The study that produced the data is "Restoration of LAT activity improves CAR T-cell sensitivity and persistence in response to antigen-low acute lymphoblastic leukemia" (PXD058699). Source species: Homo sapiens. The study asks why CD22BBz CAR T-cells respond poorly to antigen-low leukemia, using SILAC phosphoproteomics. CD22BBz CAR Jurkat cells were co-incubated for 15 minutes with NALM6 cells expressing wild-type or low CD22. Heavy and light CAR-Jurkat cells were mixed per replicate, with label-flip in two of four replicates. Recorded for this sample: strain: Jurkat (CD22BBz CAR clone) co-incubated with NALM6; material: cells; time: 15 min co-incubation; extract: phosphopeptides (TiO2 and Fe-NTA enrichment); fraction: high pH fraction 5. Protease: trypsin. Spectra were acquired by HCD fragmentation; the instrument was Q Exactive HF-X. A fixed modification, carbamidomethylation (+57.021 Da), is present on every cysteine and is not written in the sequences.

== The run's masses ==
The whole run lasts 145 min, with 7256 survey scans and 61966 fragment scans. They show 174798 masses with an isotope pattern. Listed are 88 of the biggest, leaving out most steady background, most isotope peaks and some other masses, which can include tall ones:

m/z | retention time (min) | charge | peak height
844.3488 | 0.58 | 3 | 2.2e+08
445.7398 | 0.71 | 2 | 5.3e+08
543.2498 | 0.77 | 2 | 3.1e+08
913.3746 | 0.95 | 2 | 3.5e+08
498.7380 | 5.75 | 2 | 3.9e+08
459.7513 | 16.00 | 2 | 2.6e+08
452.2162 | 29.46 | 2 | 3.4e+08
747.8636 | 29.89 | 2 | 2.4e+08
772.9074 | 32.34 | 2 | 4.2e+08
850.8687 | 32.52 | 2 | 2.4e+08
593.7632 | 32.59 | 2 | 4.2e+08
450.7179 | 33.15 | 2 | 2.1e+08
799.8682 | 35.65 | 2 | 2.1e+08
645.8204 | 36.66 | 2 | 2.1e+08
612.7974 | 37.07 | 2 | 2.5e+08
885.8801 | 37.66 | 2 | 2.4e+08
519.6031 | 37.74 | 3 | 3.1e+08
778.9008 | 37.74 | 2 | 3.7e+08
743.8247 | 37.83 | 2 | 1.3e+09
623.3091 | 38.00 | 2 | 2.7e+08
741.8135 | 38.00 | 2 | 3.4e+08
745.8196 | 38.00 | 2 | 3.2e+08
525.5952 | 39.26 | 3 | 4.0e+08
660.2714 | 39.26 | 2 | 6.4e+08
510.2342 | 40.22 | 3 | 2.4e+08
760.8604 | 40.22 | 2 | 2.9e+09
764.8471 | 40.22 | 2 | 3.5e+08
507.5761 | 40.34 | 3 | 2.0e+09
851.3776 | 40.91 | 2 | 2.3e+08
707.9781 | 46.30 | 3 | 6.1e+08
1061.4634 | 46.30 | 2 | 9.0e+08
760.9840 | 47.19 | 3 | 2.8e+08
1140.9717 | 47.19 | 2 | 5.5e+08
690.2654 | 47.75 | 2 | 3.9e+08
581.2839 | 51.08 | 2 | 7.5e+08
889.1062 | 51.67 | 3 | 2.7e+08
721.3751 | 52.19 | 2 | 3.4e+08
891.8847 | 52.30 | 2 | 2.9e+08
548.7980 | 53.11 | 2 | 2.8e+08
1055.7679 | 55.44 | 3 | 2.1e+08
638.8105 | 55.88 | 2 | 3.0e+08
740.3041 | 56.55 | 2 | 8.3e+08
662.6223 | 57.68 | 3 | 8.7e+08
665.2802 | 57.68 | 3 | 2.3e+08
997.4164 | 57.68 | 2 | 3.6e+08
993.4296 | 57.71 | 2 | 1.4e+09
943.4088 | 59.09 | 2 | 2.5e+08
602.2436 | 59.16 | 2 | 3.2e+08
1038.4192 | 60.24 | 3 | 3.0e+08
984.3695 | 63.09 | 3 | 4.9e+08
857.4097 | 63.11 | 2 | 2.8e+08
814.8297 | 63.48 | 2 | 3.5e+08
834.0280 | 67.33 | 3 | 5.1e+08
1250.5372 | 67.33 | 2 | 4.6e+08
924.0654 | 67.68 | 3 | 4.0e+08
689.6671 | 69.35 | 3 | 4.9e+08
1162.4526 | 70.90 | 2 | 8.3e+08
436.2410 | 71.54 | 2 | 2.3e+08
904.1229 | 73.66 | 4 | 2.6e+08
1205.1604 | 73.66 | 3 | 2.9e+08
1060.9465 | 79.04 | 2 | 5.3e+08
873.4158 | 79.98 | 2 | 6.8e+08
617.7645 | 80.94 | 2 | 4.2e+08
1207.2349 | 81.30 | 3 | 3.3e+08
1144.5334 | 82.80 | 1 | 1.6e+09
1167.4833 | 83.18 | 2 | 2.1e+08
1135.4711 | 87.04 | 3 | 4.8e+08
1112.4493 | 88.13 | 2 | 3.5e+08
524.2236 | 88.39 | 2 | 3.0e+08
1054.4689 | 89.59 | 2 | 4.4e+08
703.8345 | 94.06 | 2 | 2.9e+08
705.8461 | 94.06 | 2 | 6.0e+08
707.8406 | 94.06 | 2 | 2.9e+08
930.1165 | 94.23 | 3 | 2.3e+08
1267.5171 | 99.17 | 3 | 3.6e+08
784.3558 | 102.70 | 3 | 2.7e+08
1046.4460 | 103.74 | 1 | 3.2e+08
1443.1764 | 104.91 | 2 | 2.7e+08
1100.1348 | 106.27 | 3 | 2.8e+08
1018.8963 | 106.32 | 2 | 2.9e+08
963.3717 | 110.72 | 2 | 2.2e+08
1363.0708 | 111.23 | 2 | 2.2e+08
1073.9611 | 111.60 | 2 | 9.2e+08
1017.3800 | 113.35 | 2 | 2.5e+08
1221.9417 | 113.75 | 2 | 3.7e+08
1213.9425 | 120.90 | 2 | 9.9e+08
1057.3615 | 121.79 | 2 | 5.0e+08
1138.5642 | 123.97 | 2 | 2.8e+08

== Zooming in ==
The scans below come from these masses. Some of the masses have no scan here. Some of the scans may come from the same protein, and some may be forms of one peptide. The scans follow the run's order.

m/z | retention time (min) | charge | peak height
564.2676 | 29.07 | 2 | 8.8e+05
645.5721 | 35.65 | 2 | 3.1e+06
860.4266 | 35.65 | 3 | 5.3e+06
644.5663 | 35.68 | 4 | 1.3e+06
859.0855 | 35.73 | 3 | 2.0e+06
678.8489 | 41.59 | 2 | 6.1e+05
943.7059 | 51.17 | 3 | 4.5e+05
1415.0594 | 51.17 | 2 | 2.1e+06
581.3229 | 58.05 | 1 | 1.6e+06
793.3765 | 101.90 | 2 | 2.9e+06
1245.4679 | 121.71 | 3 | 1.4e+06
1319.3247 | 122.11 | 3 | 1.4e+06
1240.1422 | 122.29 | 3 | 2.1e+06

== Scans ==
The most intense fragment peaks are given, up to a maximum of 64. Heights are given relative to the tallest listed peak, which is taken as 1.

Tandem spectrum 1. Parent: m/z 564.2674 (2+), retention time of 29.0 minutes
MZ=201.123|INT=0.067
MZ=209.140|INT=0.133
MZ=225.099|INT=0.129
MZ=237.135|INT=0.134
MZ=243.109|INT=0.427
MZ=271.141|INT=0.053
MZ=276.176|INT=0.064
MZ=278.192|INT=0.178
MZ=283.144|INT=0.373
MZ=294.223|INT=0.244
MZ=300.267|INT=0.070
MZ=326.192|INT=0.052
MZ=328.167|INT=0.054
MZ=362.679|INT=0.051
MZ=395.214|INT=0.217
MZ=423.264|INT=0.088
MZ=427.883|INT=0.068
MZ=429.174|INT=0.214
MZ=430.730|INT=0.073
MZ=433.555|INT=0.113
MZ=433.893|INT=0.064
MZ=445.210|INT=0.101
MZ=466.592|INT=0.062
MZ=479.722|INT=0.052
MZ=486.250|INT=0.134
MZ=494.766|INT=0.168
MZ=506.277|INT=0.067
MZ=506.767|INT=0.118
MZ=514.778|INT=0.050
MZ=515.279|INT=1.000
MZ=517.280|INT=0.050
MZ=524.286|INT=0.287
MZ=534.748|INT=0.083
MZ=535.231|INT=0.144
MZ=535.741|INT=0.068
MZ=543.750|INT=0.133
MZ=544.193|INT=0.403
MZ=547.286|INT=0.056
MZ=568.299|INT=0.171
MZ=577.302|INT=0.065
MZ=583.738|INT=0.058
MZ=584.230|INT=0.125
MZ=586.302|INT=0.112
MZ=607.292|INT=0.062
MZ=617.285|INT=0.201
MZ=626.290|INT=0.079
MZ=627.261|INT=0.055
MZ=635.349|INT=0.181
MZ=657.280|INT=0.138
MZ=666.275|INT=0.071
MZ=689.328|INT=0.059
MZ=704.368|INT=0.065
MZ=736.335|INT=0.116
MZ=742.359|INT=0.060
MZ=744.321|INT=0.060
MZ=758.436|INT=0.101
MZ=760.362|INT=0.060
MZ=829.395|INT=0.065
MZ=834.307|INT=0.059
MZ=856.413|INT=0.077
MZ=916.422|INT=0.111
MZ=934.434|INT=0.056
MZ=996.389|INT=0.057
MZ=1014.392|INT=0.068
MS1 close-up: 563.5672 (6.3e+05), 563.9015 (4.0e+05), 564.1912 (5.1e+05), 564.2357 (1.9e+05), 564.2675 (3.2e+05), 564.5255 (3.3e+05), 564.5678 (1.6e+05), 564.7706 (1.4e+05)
Call: R[+6.0201]YS[+79.9663]PDELR[+6.0201]
Certainty: 98%
Competing matches: none found
Identified fragments:
y_2	294.223
b_2	326.192
b_3-H3PO4	395.214
y_3	423.264
p-H3PO4^2	515.279
b_5-H3PO4	607.292
y_5	635.349
y_6-H3PO4	704.368
b_6-H3PO4	736.335
b_6	834.307

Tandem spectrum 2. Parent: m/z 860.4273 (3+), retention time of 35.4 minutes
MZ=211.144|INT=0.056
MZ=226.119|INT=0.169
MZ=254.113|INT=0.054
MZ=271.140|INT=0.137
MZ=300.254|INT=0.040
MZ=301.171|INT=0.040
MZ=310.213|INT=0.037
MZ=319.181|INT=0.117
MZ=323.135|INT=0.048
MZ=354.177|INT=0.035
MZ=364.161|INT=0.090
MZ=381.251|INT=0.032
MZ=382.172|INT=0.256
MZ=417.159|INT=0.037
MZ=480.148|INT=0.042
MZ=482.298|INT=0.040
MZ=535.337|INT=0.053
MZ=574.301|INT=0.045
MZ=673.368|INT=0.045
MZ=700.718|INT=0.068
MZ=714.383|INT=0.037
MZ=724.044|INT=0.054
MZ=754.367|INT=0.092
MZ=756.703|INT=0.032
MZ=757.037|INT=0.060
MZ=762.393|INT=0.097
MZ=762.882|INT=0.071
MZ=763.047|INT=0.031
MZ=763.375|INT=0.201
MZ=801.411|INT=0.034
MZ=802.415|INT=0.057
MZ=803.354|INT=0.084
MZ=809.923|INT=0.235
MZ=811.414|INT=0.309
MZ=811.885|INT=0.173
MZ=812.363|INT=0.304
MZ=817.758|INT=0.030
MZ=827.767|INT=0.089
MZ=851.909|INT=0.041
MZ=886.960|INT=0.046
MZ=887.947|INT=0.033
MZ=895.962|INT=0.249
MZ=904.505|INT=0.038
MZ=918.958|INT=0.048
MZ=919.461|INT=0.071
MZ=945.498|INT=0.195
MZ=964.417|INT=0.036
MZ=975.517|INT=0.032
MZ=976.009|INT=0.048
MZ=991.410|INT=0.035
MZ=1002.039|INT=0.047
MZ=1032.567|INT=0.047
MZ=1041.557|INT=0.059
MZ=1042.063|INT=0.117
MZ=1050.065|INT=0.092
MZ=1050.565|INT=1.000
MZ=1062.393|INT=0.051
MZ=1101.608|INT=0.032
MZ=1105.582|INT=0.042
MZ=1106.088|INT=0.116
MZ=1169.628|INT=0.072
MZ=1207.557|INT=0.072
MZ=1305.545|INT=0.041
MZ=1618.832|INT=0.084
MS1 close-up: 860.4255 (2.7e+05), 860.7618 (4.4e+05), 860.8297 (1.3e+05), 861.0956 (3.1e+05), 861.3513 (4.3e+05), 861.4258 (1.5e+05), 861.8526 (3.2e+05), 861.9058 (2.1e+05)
Call: SS[+79.9663]PQPLVATPSQHHQQQQQQIK[+4.0251]
Certainty: 60%
Competing matches: S[+79.9663]SPQPLVATPSQHHQQQQQQIK[+4.0251] (25%)
Too few site-determining ions to place the modification firmly.
Identified fragments under the best match:
internal PL	211.144
internal PQ	226.119
b_3-H3PO4	254.113
internal PLV	310.213
internal PLVA	381.251
b_4-H3PO4	382.172
b_4	480.148
internal PLVAT	482.298
y_13-NH3^2	801.411
y_13^2	809.923
p-H3PO4^3	827.767
y_15-H2O^2	886.960
y_15^2	895.962
y_7	904.505
y_16^2	945.498
y_17^2	1002.039
y_8	1032.567
y_18-H2O^2	1041.557
y_18-H2O^2 13C	1042.063
y_18^2	1050.565
y_19-H2O^2	1105.582
y_19-NH3^2	1106.088
y_9	1169.628
y_13	1618.832

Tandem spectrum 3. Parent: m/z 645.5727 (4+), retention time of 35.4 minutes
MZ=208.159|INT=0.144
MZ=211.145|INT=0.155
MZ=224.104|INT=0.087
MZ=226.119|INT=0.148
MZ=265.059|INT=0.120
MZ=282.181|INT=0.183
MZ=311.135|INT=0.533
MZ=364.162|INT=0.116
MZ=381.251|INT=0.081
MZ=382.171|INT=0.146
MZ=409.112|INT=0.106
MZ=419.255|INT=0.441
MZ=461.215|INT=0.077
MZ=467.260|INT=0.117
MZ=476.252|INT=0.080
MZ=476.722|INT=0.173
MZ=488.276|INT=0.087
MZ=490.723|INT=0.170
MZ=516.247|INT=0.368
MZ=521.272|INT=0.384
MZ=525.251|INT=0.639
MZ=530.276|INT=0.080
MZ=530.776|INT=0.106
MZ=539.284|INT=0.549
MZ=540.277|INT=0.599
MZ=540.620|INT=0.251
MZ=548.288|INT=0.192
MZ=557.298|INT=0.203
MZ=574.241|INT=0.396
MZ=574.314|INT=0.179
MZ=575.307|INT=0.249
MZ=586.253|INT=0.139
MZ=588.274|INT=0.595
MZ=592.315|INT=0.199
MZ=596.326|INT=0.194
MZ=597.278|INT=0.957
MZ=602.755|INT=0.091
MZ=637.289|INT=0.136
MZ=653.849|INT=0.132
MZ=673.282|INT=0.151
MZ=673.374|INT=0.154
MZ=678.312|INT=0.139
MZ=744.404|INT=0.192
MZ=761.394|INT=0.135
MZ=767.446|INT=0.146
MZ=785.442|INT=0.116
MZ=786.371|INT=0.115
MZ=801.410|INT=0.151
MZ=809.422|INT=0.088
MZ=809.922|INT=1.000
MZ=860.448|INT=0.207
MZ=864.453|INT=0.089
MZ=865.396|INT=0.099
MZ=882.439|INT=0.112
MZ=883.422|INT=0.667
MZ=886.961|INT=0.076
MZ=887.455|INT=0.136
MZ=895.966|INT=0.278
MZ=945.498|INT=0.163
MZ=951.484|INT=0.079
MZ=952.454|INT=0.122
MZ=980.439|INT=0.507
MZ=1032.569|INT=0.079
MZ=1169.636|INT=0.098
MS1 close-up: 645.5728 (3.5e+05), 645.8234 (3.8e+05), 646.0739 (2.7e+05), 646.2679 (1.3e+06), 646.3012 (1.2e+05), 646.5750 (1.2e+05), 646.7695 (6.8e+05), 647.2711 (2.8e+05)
Call: SS[+79.9663]PQPLVATPSQHHQQQQQQIK[+4.0251]
Certainty: 65%
Competing matches: S[+79.9663]SPQPLVATPSQHHQQQQQQIK[+4.0251] (25%)
Too few site-determining ions to place the modification firmly.
Identified fragments under the best match:
internal PLVA	381.251
b_4-H3PO4	382.171
y_13^3	540.277
b_6-H3PO4	592.315
y_10^2	653.849
y_12^2	761.394
y_13-NH3^2	801.410
y_13^2	809.922
y_14^2	860.448
y_15-H2O^2	886.961
y_15-NH3^2	887.455
y_15^2	895.966
y_16^2	945.498
y_8	1032.569
y_9	1169.636

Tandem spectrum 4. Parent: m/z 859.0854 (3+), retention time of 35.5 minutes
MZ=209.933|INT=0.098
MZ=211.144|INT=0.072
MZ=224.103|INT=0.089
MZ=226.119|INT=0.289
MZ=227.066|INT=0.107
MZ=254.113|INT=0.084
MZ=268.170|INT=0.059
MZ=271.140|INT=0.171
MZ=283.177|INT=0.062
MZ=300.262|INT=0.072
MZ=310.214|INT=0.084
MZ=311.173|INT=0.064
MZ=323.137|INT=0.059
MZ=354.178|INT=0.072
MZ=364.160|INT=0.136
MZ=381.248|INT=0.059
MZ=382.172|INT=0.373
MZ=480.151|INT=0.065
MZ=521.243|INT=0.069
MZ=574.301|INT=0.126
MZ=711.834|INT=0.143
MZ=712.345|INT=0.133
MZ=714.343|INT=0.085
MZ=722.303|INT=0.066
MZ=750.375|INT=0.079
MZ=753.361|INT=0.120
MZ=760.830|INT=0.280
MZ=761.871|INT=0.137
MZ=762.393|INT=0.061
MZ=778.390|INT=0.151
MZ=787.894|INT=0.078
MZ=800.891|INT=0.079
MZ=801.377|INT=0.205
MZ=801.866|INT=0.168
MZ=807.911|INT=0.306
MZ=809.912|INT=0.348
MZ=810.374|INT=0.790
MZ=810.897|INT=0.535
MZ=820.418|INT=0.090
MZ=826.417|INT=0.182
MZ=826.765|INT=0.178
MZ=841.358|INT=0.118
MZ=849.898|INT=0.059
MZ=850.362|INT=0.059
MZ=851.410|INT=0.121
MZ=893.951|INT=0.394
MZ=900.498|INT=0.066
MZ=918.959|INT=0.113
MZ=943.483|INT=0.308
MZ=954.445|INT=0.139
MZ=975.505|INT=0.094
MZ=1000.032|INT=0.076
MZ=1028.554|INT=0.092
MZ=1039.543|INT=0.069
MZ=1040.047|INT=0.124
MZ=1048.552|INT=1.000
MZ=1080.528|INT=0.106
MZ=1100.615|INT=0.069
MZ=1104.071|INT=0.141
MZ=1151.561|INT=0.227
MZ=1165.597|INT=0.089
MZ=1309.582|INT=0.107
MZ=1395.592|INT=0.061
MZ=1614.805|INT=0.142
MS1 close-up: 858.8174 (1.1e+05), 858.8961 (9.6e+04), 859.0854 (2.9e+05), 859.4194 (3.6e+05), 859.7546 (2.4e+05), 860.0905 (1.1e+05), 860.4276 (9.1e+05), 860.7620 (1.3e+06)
Call: S[+79.9663]SPQPLVATPSQHHQQQQQQIK
Certainty: 50%
Competing matches: SS[+79.9663]PQPLVATPSQHHQQQQQQIK (35%)
Too few site-determining ions to place the modification firmly.
Identified fragments under the best match:
b_3-H3PO4	254.113
internal PLV	310.214
internal PLVA	381.248
b_4-H3PO4	382.172
b_4	480.151
y_12-H2O^2	750.375
y_13^2	807.911
p-H3PO4^3	826.417
y_15^2	893.951
y_7	900.498
y_16^2	943.483
y_17^2	1000.032
y_8	1028.554
y_18-H2O^2	1039.543
y_18-NH3^2	1040.047
y_18^2	1048.552
y_19-NH3^2	1104.071
y_9	1165.597
y_13	1614.805

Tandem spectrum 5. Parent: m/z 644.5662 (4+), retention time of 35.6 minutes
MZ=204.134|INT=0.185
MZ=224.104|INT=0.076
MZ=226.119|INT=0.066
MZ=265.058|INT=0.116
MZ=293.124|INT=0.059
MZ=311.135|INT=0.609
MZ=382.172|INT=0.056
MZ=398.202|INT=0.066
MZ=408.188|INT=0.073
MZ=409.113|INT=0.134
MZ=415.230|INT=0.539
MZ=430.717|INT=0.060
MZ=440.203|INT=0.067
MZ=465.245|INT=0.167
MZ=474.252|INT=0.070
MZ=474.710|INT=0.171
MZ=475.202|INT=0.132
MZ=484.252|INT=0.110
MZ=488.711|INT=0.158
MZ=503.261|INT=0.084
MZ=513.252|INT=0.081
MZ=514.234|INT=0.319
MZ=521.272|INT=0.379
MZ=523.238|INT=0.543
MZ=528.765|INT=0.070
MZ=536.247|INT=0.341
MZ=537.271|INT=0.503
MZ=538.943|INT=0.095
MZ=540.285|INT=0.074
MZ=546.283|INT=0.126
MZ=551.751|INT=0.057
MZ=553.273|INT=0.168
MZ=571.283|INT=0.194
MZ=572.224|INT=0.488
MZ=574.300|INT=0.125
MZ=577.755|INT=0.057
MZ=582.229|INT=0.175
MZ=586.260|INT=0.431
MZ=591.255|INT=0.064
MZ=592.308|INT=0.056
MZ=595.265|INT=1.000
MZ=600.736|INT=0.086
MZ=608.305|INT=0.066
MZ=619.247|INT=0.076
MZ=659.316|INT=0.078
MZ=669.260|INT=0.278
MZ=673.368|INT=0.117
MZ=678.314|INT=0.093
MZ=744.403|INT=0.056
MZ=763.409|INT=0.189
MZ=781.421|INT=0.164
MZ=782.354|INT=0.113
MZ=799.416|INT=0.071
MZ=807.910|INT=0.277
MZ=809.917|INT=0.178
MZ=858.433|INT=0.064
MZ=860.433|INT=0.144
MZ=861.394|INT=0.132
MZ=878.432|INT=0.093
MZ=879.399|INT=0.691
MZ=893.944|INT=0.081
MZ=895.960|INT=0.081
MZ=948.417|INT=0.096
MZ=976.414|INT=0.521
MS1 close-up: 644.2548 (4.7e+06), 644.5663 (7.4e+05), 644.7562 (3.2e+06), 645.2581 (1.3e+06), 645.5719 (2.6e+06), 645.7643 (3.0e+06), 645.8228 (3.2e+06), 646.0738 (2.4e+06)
Call: SS[+79.9663]PQPLVATPSQHHQQQQQQIK
Certainty: 35%
Competing matches: S[+79.9663]SPQPLVATPSQHHQQQQQQIK (25%)
Too few site-determining ions to place the modification firmly.
Identified fragments under the best match:
b_4-H3PO4	382.172
y_13^3	538.943
b_6-H3PO4	592.308
y_13^2	807.910
y_14^2	858.433
y_15^2	893.944

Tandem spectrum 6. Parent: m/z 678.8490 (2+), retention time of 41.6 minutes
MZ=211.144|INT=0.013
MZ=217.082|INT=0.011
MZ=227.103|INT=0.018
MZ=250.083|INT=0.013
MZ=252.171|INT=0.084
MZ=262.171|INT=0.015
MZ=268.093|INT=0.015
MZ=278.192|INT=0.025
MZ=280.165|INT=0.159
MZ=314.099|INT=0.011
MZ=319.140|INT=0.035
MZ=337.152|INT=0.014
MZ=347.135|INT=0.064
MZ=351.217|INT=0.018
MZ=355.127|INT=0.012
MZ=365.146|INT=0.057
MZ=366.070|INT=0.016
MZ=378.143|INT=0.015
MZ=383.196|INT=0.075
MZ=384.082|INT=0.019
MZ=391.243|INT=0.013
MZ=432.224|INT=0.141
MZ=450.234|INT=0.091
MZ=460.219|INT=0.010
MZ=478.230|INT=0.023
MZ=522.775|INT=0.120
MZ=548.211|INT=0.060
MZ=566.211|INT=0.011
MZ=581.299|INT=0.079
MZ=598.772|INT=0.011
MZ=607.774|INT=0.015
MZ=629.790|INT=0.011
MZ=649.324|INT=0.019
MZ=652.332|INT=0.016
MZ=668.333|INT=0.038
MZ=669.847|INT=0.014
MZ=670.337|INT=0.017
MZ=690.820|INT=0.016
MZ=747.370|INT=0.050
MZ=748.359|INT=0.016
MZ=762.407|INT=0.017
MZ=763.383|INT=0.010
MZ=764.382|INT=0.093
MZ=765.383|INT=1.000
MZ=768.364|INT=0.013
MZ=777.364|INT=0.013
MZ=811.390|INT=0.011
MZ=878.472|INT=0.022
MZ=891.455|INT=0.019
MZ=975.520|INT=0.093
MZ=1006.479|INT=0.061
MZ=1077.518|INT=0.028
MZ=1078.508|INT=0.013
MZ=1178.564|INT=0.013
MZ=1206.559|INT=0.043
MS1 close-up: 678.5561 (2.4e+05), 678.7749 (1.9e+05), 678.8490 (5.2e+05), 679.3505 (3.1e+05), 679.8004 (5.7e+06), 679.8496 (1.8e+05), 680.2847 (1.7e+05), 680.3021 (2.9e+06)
Call: R[+6.0201]LDEELEDAEK[+4.0251]
Certainty: 90%
Competing matches: none found
Identified fragments:
y_2-H2O	262.171
y_3	351.217
b_3	391.243
b_5	649.324
p-H2O^2	669.847
p-NH3^2	670.337
b_6	762.407
b_7	891.455
b_8	1006.479
b_9	1077.518
a_10	1178.564
b_10	1206.559

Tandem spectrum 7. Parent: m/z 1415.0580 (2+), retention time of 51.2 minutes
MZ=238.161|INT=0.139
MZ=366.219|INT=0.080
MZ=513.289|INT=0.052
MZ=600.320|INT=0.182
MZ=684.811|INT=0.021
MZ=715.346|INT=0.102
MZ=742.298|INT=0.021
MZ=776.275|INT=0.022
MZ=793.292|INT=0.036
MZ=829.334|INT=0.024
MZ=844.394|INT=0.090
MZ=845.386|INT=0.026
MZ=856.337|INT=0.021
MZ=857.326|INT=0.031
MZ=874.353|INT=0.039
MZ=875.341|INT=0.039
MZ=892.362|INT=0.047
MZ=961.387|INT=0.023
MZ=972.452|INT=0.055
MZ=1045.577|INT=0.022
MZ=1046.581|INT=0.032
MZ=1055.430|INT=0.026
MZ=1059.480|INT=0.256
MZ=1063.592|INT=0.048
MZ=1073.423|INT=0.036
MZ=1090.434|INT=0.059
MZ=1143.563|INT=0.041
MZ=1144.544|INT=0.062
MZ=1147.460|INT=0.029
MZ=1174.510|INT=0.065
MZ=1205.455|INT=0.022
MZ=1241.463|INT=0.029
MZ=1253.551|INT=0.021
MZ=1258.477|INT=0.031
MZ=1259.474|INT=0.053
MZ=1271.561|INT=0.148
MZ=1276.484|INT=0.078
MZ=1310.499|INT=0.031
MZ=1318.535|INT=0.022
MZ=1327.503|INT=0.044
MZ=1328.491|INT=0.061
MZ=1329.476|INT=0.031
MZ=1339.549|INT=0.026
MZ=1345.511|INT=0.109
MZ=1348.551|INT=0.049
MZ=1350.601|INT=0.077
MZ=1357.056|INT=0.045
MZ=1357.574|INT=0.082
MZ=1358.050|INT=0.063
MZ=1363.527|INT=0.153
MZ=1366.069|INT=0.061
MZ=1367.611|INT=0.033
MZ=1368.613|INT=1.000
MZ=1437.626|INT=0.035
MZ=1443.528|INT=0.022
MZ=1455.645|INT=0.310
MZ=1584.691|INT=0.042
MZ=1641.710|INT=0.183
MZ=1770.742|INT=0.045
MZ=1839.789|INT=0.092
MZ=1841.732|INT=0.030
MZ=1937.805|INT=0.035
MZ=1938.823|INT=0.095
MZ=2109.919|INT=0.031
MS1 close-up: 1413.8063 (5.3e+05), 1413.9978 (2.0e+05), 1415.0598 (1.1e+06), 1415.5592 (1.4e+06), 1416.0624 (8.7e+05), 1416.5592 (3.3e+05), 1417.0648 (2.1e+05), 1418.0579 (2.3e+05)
Call: GTSDSSSGNVS[+79.9663]EGESPPDSQEDSFQGR[+6.0201]
Certainty: 99%
Competing matches: none found
Identified fragments:
y_2	238.161
y_3	366.219
y_4	513.289
y_5	600.320
y_6	715.346
b_9-NH3	776.275
b_9	793.292
y_7	844.394
b_10-H2O	874.353
b_10-NH3	875.341
b_10	892.362
b_11-H3PO4	961.387
y_8	972.452
y_9	1059.480
b_12-H3PO4	1090.434
b_13-H3PO4	1147.460
y_10	1174.510
y_11-H2O	1253.551
y_11	1271.561
b_14-H3PO4	1276.484
y_25-NH3^2	1327.503
y_12-H2O	1350.601
b_15-H3PO4	1363.527
p-H3PO4^2	1366.069
y_12	1368.613
y_13-H2O	1437.626
y_13	1455.645
y_14	1584.691
y_15	1641.710
y_16	1770.742
y_17-H3PO4	1839.789
y_20-H3PO4	2109.919

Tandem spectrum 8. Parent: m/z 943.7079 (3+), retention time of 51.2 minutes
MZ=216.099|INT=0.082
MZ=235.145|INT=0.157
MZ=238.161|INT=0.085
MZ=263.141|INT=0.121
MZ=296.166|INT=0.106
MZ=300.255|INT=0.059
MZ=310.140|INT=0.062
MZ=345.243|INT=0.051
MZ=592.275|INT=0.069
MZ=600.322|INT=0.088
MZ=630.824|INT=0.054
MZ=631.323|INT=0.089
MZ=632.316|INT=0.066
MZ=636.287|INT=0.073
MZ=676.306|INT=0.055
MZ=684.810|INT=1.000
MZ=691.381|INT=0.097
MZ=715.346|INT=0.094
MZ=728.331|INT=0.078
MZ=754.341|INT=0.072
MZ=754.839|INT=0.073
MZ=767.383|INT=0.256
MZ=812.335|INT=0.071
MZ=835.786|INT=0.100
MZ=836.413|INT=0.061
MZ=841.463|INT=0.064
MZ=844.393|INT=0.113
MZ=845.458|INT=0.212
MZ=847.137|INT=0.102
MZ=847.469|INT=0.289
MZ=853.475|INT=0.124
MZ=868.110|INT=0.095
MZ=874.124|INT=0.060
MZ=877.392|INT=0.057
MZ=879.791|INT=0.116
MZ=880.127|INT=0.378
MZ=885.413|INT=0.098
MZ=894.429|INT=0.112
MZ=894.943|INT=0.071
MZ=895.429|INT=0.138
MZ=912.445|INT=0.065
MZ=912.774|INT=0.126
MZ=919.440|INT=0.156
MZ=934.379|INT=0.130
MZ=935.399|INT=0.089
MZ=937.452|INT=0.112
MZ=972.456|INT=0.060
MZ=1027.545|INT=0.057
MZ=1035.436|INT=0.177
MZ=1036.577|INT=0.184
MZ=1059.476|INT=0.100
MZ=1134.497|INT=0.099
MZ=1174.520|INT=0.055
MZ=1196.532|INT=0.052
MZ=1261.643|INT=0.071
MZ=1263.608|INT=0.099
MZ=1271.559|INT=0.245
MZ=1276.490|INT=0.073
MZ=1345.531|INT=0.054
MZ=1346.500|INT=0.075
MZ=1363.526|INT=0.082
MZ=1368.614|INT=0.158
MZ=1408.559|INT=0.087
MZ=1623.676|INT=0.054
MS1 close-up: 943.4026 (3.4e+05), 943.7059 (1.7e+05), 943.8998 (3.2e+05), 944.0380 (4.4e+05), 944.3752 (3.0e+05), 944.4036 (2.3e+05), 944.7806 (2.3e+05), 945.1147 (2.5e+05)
Call: GTSDS[+79.9663]SSGNVSEGESPPDSQEDSFQGR[+6.0201]
Certainty: 20%
Competing matches: GTS[+79.9663]DSSSGNVSEGESPPDSQEDSFQGR[+6.0201] (15%); GTSDSS[+79.9663]SGNVSEGESPPDSQEDSFQGR[+6.0201] (15%); GTSDSSSGNVS[+79.9663]EGESPPDSQEDSFQGR[+6.0201] (15%)
Too few site-determining ions to place the modification firmly.
Identified fragments under the best match:
y_2	238.161
internal PPD	310.140
y_5	600.322
y_11^2	636.287
y_12-NH3^2	676.306
y_12^2	684.810
y_6	715.346
y_13^2	728.331
y_7	844.393
y_8	972.456
y_9	1059.476
y_10	1174.520
y_11	1271.559
b_14-H3PO4	1276.490
b_15-H3PO4	1363.526
y_12	1368.614
y_15-H2O	1623.676

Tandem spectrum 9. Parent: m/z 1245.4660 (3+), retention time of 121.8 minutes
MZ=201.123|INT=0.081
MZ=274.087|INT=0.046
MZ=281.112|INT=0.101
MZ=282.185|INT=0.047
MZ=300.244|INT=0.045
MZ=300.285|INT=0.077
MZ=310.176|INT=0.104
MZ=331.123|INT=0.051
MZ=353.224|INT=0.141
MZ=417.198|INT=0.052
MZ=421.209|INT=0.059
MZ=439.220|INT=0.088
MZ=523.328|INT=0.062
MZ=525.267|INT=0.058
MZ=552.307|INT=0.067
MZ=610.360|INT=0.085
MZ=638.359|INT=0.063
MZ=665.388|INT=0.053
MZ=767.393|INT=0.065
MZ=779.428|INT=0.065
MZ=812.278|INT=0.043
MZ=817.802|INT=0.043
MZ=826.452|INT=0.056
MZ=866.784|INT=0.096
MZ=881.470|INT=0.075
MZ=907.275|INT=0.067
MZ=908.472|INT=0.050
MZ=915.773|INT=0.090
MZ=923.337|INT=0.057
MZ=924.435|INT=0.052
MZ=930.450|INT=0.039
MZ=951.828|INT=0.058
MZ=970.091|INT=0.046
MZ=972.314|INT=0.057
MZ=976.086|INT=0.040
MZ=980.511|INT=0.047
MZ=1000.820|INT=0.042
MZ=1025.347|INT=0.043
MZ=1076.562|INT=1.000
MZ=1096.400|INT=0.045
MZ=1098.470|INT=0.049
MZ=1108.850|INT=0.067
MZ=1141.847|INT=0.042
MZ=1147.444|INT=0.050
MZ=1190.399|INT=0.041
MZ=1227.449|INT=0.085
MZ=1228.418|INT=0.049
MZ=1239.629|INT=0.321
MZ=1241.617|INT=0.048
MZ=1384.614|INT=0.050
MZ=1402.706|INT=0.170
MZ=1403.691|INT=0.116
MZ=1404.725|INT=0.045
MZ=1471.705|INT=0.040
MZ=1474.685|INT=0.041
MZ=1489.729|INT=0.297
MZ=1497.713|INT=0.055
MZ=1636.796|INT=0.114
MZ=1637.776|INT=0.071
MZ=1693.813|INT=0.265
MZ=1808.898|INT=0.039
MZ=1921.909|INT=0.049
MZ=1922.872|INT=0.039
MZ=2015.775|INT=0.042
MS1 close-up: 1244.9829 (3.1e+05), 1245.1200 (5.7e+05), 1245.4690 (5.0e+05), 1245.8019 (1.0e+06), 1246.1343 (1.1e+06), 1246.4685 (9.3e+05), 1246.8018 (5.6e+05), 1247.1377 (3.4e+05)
Call: M[+15.9949]GS[+79.9663]GDS[+79.9663]SRSCETS[+79.9663]SQDLGFSYYPAENLIEYK
Certainty: 10%
Competing matches: M[+15.9949]GSGDS[+79.9663]S[+79.9663]RSCETS[+79.9663]SQDLGFSYYPAENLIEYK (10%); M[+15.9949]GS[+79.9663]GDSS[+79.9663]RSCETS[+79.9663]SQDLGFSYYPAENLIEYK (10%); M[+15.9949]GS[+79.9663]GDS[+79.9663]SRS[+79.9663]CETSSQDLGFSYYPAENLIEYK (10%)
Too few site-determining ions to place the modification firmly.
Identified fragments under the best match:
b_3-H3PO4	274.087
y_2	310.176
internal SQD	331.123
y_3-H2O	421.209
y_3	439.220
internal PAENL	525.267
y_4	552.307
y_5	665.388
y_6	779.428
y_7	908.472
b_16-H3PO4^2	915.773
b_17-H3PO4^2	972.314
b_18-H3PO4^2	1000.820
y_9	1076.562
y_10	1239.629
y_11	1402.706
y_12-H2O	1471.705
y_12	1489.729
y_13	1636.796
y_14	1693.813
y_16	1921.909

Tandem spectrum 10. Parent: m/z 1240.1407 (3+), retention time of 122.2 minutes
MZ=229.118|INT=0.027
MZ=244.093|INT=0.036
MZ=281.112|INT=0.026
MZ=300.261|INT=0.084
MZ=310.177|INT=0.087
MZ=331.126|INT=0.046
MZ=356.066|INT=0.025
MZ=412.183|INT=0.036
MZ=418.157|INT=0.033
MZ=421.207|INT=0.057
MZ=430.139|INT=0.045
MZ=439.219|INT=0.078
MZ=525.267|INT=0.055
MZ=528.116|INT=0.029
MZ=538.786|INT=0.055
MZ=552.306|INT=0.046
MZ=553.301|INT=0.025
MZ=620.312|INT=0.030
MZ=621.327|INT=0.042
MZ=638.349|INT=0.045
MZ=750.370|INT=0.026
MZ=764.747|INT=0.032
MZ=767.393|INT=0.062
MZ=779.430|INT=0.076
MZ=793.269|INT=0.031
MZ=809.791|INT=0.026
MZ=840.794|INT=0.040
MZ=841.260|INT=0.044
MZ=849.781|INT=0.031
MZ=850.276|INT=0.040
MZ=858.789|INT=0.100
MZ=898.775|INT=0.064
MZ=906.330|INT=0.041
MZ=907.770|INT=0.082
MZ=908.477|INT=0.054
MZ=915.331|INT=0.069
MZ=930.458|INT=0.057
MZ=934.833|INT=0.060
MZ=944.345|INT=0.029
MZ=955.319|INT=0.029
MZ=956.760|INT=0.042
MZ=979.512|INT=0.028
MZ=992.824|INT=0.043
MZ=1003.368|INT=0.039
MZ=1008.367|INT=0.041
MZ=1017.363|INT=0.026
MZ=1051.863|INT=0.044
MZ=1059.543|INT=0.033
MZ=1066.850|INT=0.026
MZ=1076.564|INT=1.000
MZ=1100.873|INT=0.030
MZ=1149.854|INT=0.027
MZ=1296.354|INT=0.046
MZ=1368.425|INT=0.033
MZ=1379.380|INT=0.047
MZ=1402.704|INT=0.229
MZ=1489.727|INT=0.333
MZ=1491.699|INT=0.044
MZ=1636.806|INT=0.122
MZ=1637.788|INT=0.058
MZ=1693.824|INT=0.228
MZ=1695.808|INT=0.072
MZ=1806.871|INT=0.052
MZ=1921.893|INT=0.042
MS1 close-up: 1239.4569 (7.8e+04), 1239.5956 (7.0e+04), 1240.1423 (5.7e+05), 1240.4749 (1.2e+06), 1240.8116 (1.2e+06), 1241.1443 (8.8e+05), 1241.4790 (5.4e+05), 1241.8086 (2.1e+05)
Call: MGS[+79.9663]GDSS[+79.9663]RS[+79.9663]CETSSQDLGFSYYPAENLIEYK
Certainty: 25%
Competing matches: MGS[+79.9663]GDS[+79.9663]SRS[+79.9663]CETSSQDLGFSYYPAENLIEYK (20%); MGS[+79.9663]GDS[+79.9663]S[+79.9663]RSCETSSQDLGFSYYPAENLIEYK (20%); MGS[+79.9663]GDSS[+79.9663]RSCETSS[+79.9663]QDLGFSYYPAENLIEYK (5%)
Too few site-determining ions to place the modification firmly.
Identified fragments under the best match:
internal DL	229.118
internal QD	244.093
y_2	310.177
internal SQD	331.126
b_3	356.066
internal PAEN	412.183
internal SSQD	418.157
y_3-H2O	421.207
b_5-H3PO4	430.139
y_3	439.219
internal PAENL	525.267
b_5	528.116
y_9^2	538.786
y_4	552.306
y_10^2	620.312
internal PAENLI	638.349
y_6	779.430
b_15-H3PO4^2	850.276
b_16-H3PO4^2	907.770
y_7	908.477
b_16^2	956.760
y_8	979.512
b_18-H3PO4^2	992.824
y_9-NH3	1059.543
y_9	1076.564
b_20-H2O^2	1149.854
b_11-H3PO4	1296.354
y_11	1402.704
y_12	1489.727
y_13	1636.806
y_14	1693.824
y_15	1806.871
y_16	1921.893

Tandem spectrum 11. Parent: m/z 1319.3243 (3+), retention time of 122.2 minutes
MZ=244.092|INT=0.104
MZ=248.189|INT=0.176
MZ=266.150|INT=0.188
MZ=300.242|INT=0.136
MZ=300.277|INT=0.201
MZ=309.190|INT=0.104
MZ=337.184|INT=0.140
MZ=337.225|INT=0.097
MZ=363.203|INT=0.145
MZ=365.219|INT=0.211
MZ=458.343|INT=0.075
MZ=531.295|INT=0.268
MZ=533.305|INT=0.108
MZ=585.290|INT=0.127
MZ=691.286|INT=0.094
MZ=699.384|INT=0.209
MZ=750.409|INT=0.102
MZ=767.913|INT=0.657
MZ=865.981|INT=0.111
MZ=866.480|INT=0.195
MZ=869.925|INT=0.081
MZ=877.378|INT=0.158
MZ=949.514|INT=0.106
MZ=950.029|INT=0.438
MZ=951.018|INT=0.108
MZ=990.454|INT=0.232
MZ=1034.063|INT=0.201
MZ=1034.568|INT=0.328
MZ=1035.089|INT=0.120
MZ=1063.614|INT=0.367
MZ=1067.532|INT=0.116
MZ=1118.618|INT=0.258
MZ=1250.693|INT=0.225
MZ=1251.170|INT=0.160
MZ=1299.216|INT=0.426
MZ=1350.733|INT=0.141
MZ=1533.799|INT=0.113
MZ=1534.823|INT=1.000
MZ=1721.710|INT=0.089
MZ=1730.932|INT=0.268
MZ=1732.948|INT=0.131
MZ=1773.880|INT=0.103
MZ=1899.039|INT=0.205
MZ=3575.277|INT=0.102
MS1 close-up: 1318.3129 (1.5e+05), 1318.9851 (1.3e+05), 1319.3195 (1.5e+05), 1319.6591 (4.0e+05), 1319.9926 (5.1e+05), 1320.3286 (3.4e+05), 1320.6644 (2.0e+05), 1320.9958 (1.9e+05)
Call: AEDLDFWLSTT[+79.9663]PPPAPAPAPAPVPSTGELSVNTVTTPK[+4.0251]
Certainty: 40%
Competing matches: AEDLDFWLS[+79.9663]TTPPPAPAPAPAPVPSTGELSVNTVTTPK[+4.0251] (35%); AEDLDFWLST[+79.9663]TPPPAPAPAPAPVPSTGELSVNTVTTPK[+4.0251] (10%)
Too few site-determining ions to place the modification firmly.
Identified fragments under the best match:
y_2	248.189
internal PPA	266.150
internal PAPA	337.184
internal PPPA	363.203
internal PAPV	365.219
internal PPPAPA	531.295
internal PAPAPV	533.305
internal PSTGEL	585.290
b_6	691.286
y_15^2	767.913
y_17^2	865.981
y_17^2 13C	866.480
b_7	877.378
y_19^2	950.029
b_8	990.454
y_21^2	1034.063
y_21^2 13C	1034.568
y_10	1063.614
y_26^2	1250.693
y_27^2	1299.216
y_13	1350.733
y_15	1534.823
y_17	1730.932
y_19	1899.039

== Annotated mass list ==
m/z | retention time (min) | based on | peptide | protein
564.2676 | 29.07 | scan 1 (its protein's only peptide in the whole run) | R[+6.0201]YS[+79.9663]PDELR[+6.0201] | PHF10 (rests on one peptide)
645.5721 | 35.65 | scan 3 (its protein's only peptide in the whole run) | SS[+79.9663]PQPLVATPSQHHQQQQQQIK[+4.0251] (site uncertain) | CXXC1 (rests on one peptide)
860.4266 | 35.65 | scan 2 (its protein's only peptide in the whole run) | SS[+79.9663]PQPLVATPSQHHQQQQQQIK[+4.0251] (site uncertain) | CXXC1 (rests on one peptide)
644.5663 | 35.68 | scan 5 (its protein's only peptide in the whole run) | SS[+79.9663]PQPLVATPSQHHQQQQQQIK (only a guess) | CXXC1, if the peptide is right (rests on one peptide)
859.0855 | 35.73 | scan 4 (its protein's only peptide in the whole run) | S[+79.9663]SPQPLVATPSQHHQQQQQQIK (site uncertain) | CXXC1 (rests on one peptide)
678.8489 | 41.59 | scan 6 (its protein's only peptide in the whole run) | R[+6.0201]LDEELEDAEK[+4.0251] | PSMD6 (rests on one peptide)
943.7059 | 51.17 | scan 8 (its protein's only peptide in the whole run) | GTSDS[+79.9663]SSGNVSEGESPPDSQEDSFQGR[+6.0201] (only a guess) | PHF10, if the peptide is right (rests on one peptide)
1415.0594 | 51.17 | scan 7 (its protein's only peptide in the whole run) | GTSDSSSGNVS[+79.9663]EGESPPDSQEDSFQGR[+6.0201] | PHF10 (rests on one peptide)
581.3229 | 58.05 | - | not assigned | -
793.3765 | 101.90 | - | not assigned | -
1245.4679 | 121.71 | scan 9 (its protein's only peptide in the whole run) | M[+15.9949]GS[+79.9663]GDS[+79.9663]SRSCETS[+79.9663]SQDLGFSYYPAENLIEYK (only a guess) | PHF10, if the peptide is right (rests on one peptide)
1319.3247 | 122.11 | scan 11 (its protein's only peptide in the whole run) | AEDLDFWLSTT[+79.9663]PPPAPAPAPAPVPSTGELSVNTVTTPK[+4.0251] (site uncertain) | AP3D1 (rests on one peptide)
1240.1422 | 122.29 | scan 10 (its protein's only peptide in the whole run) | MGS[+79.9663]GDSS[+79.9663]RS[+79.9663]CETSSQDLGFSYYPAENLIEYK (only a guess) | PHF10, if the peptide is right (rests on one peptide)

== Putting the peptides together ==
- Scans 1 and 7: 2 peptides of PHD finger protein 10 (PHF10, Q8WUB8). These scans cover residues 268-275 and 317-343 of its 498 residues. Scans 8, 9 and 10 may belong here too.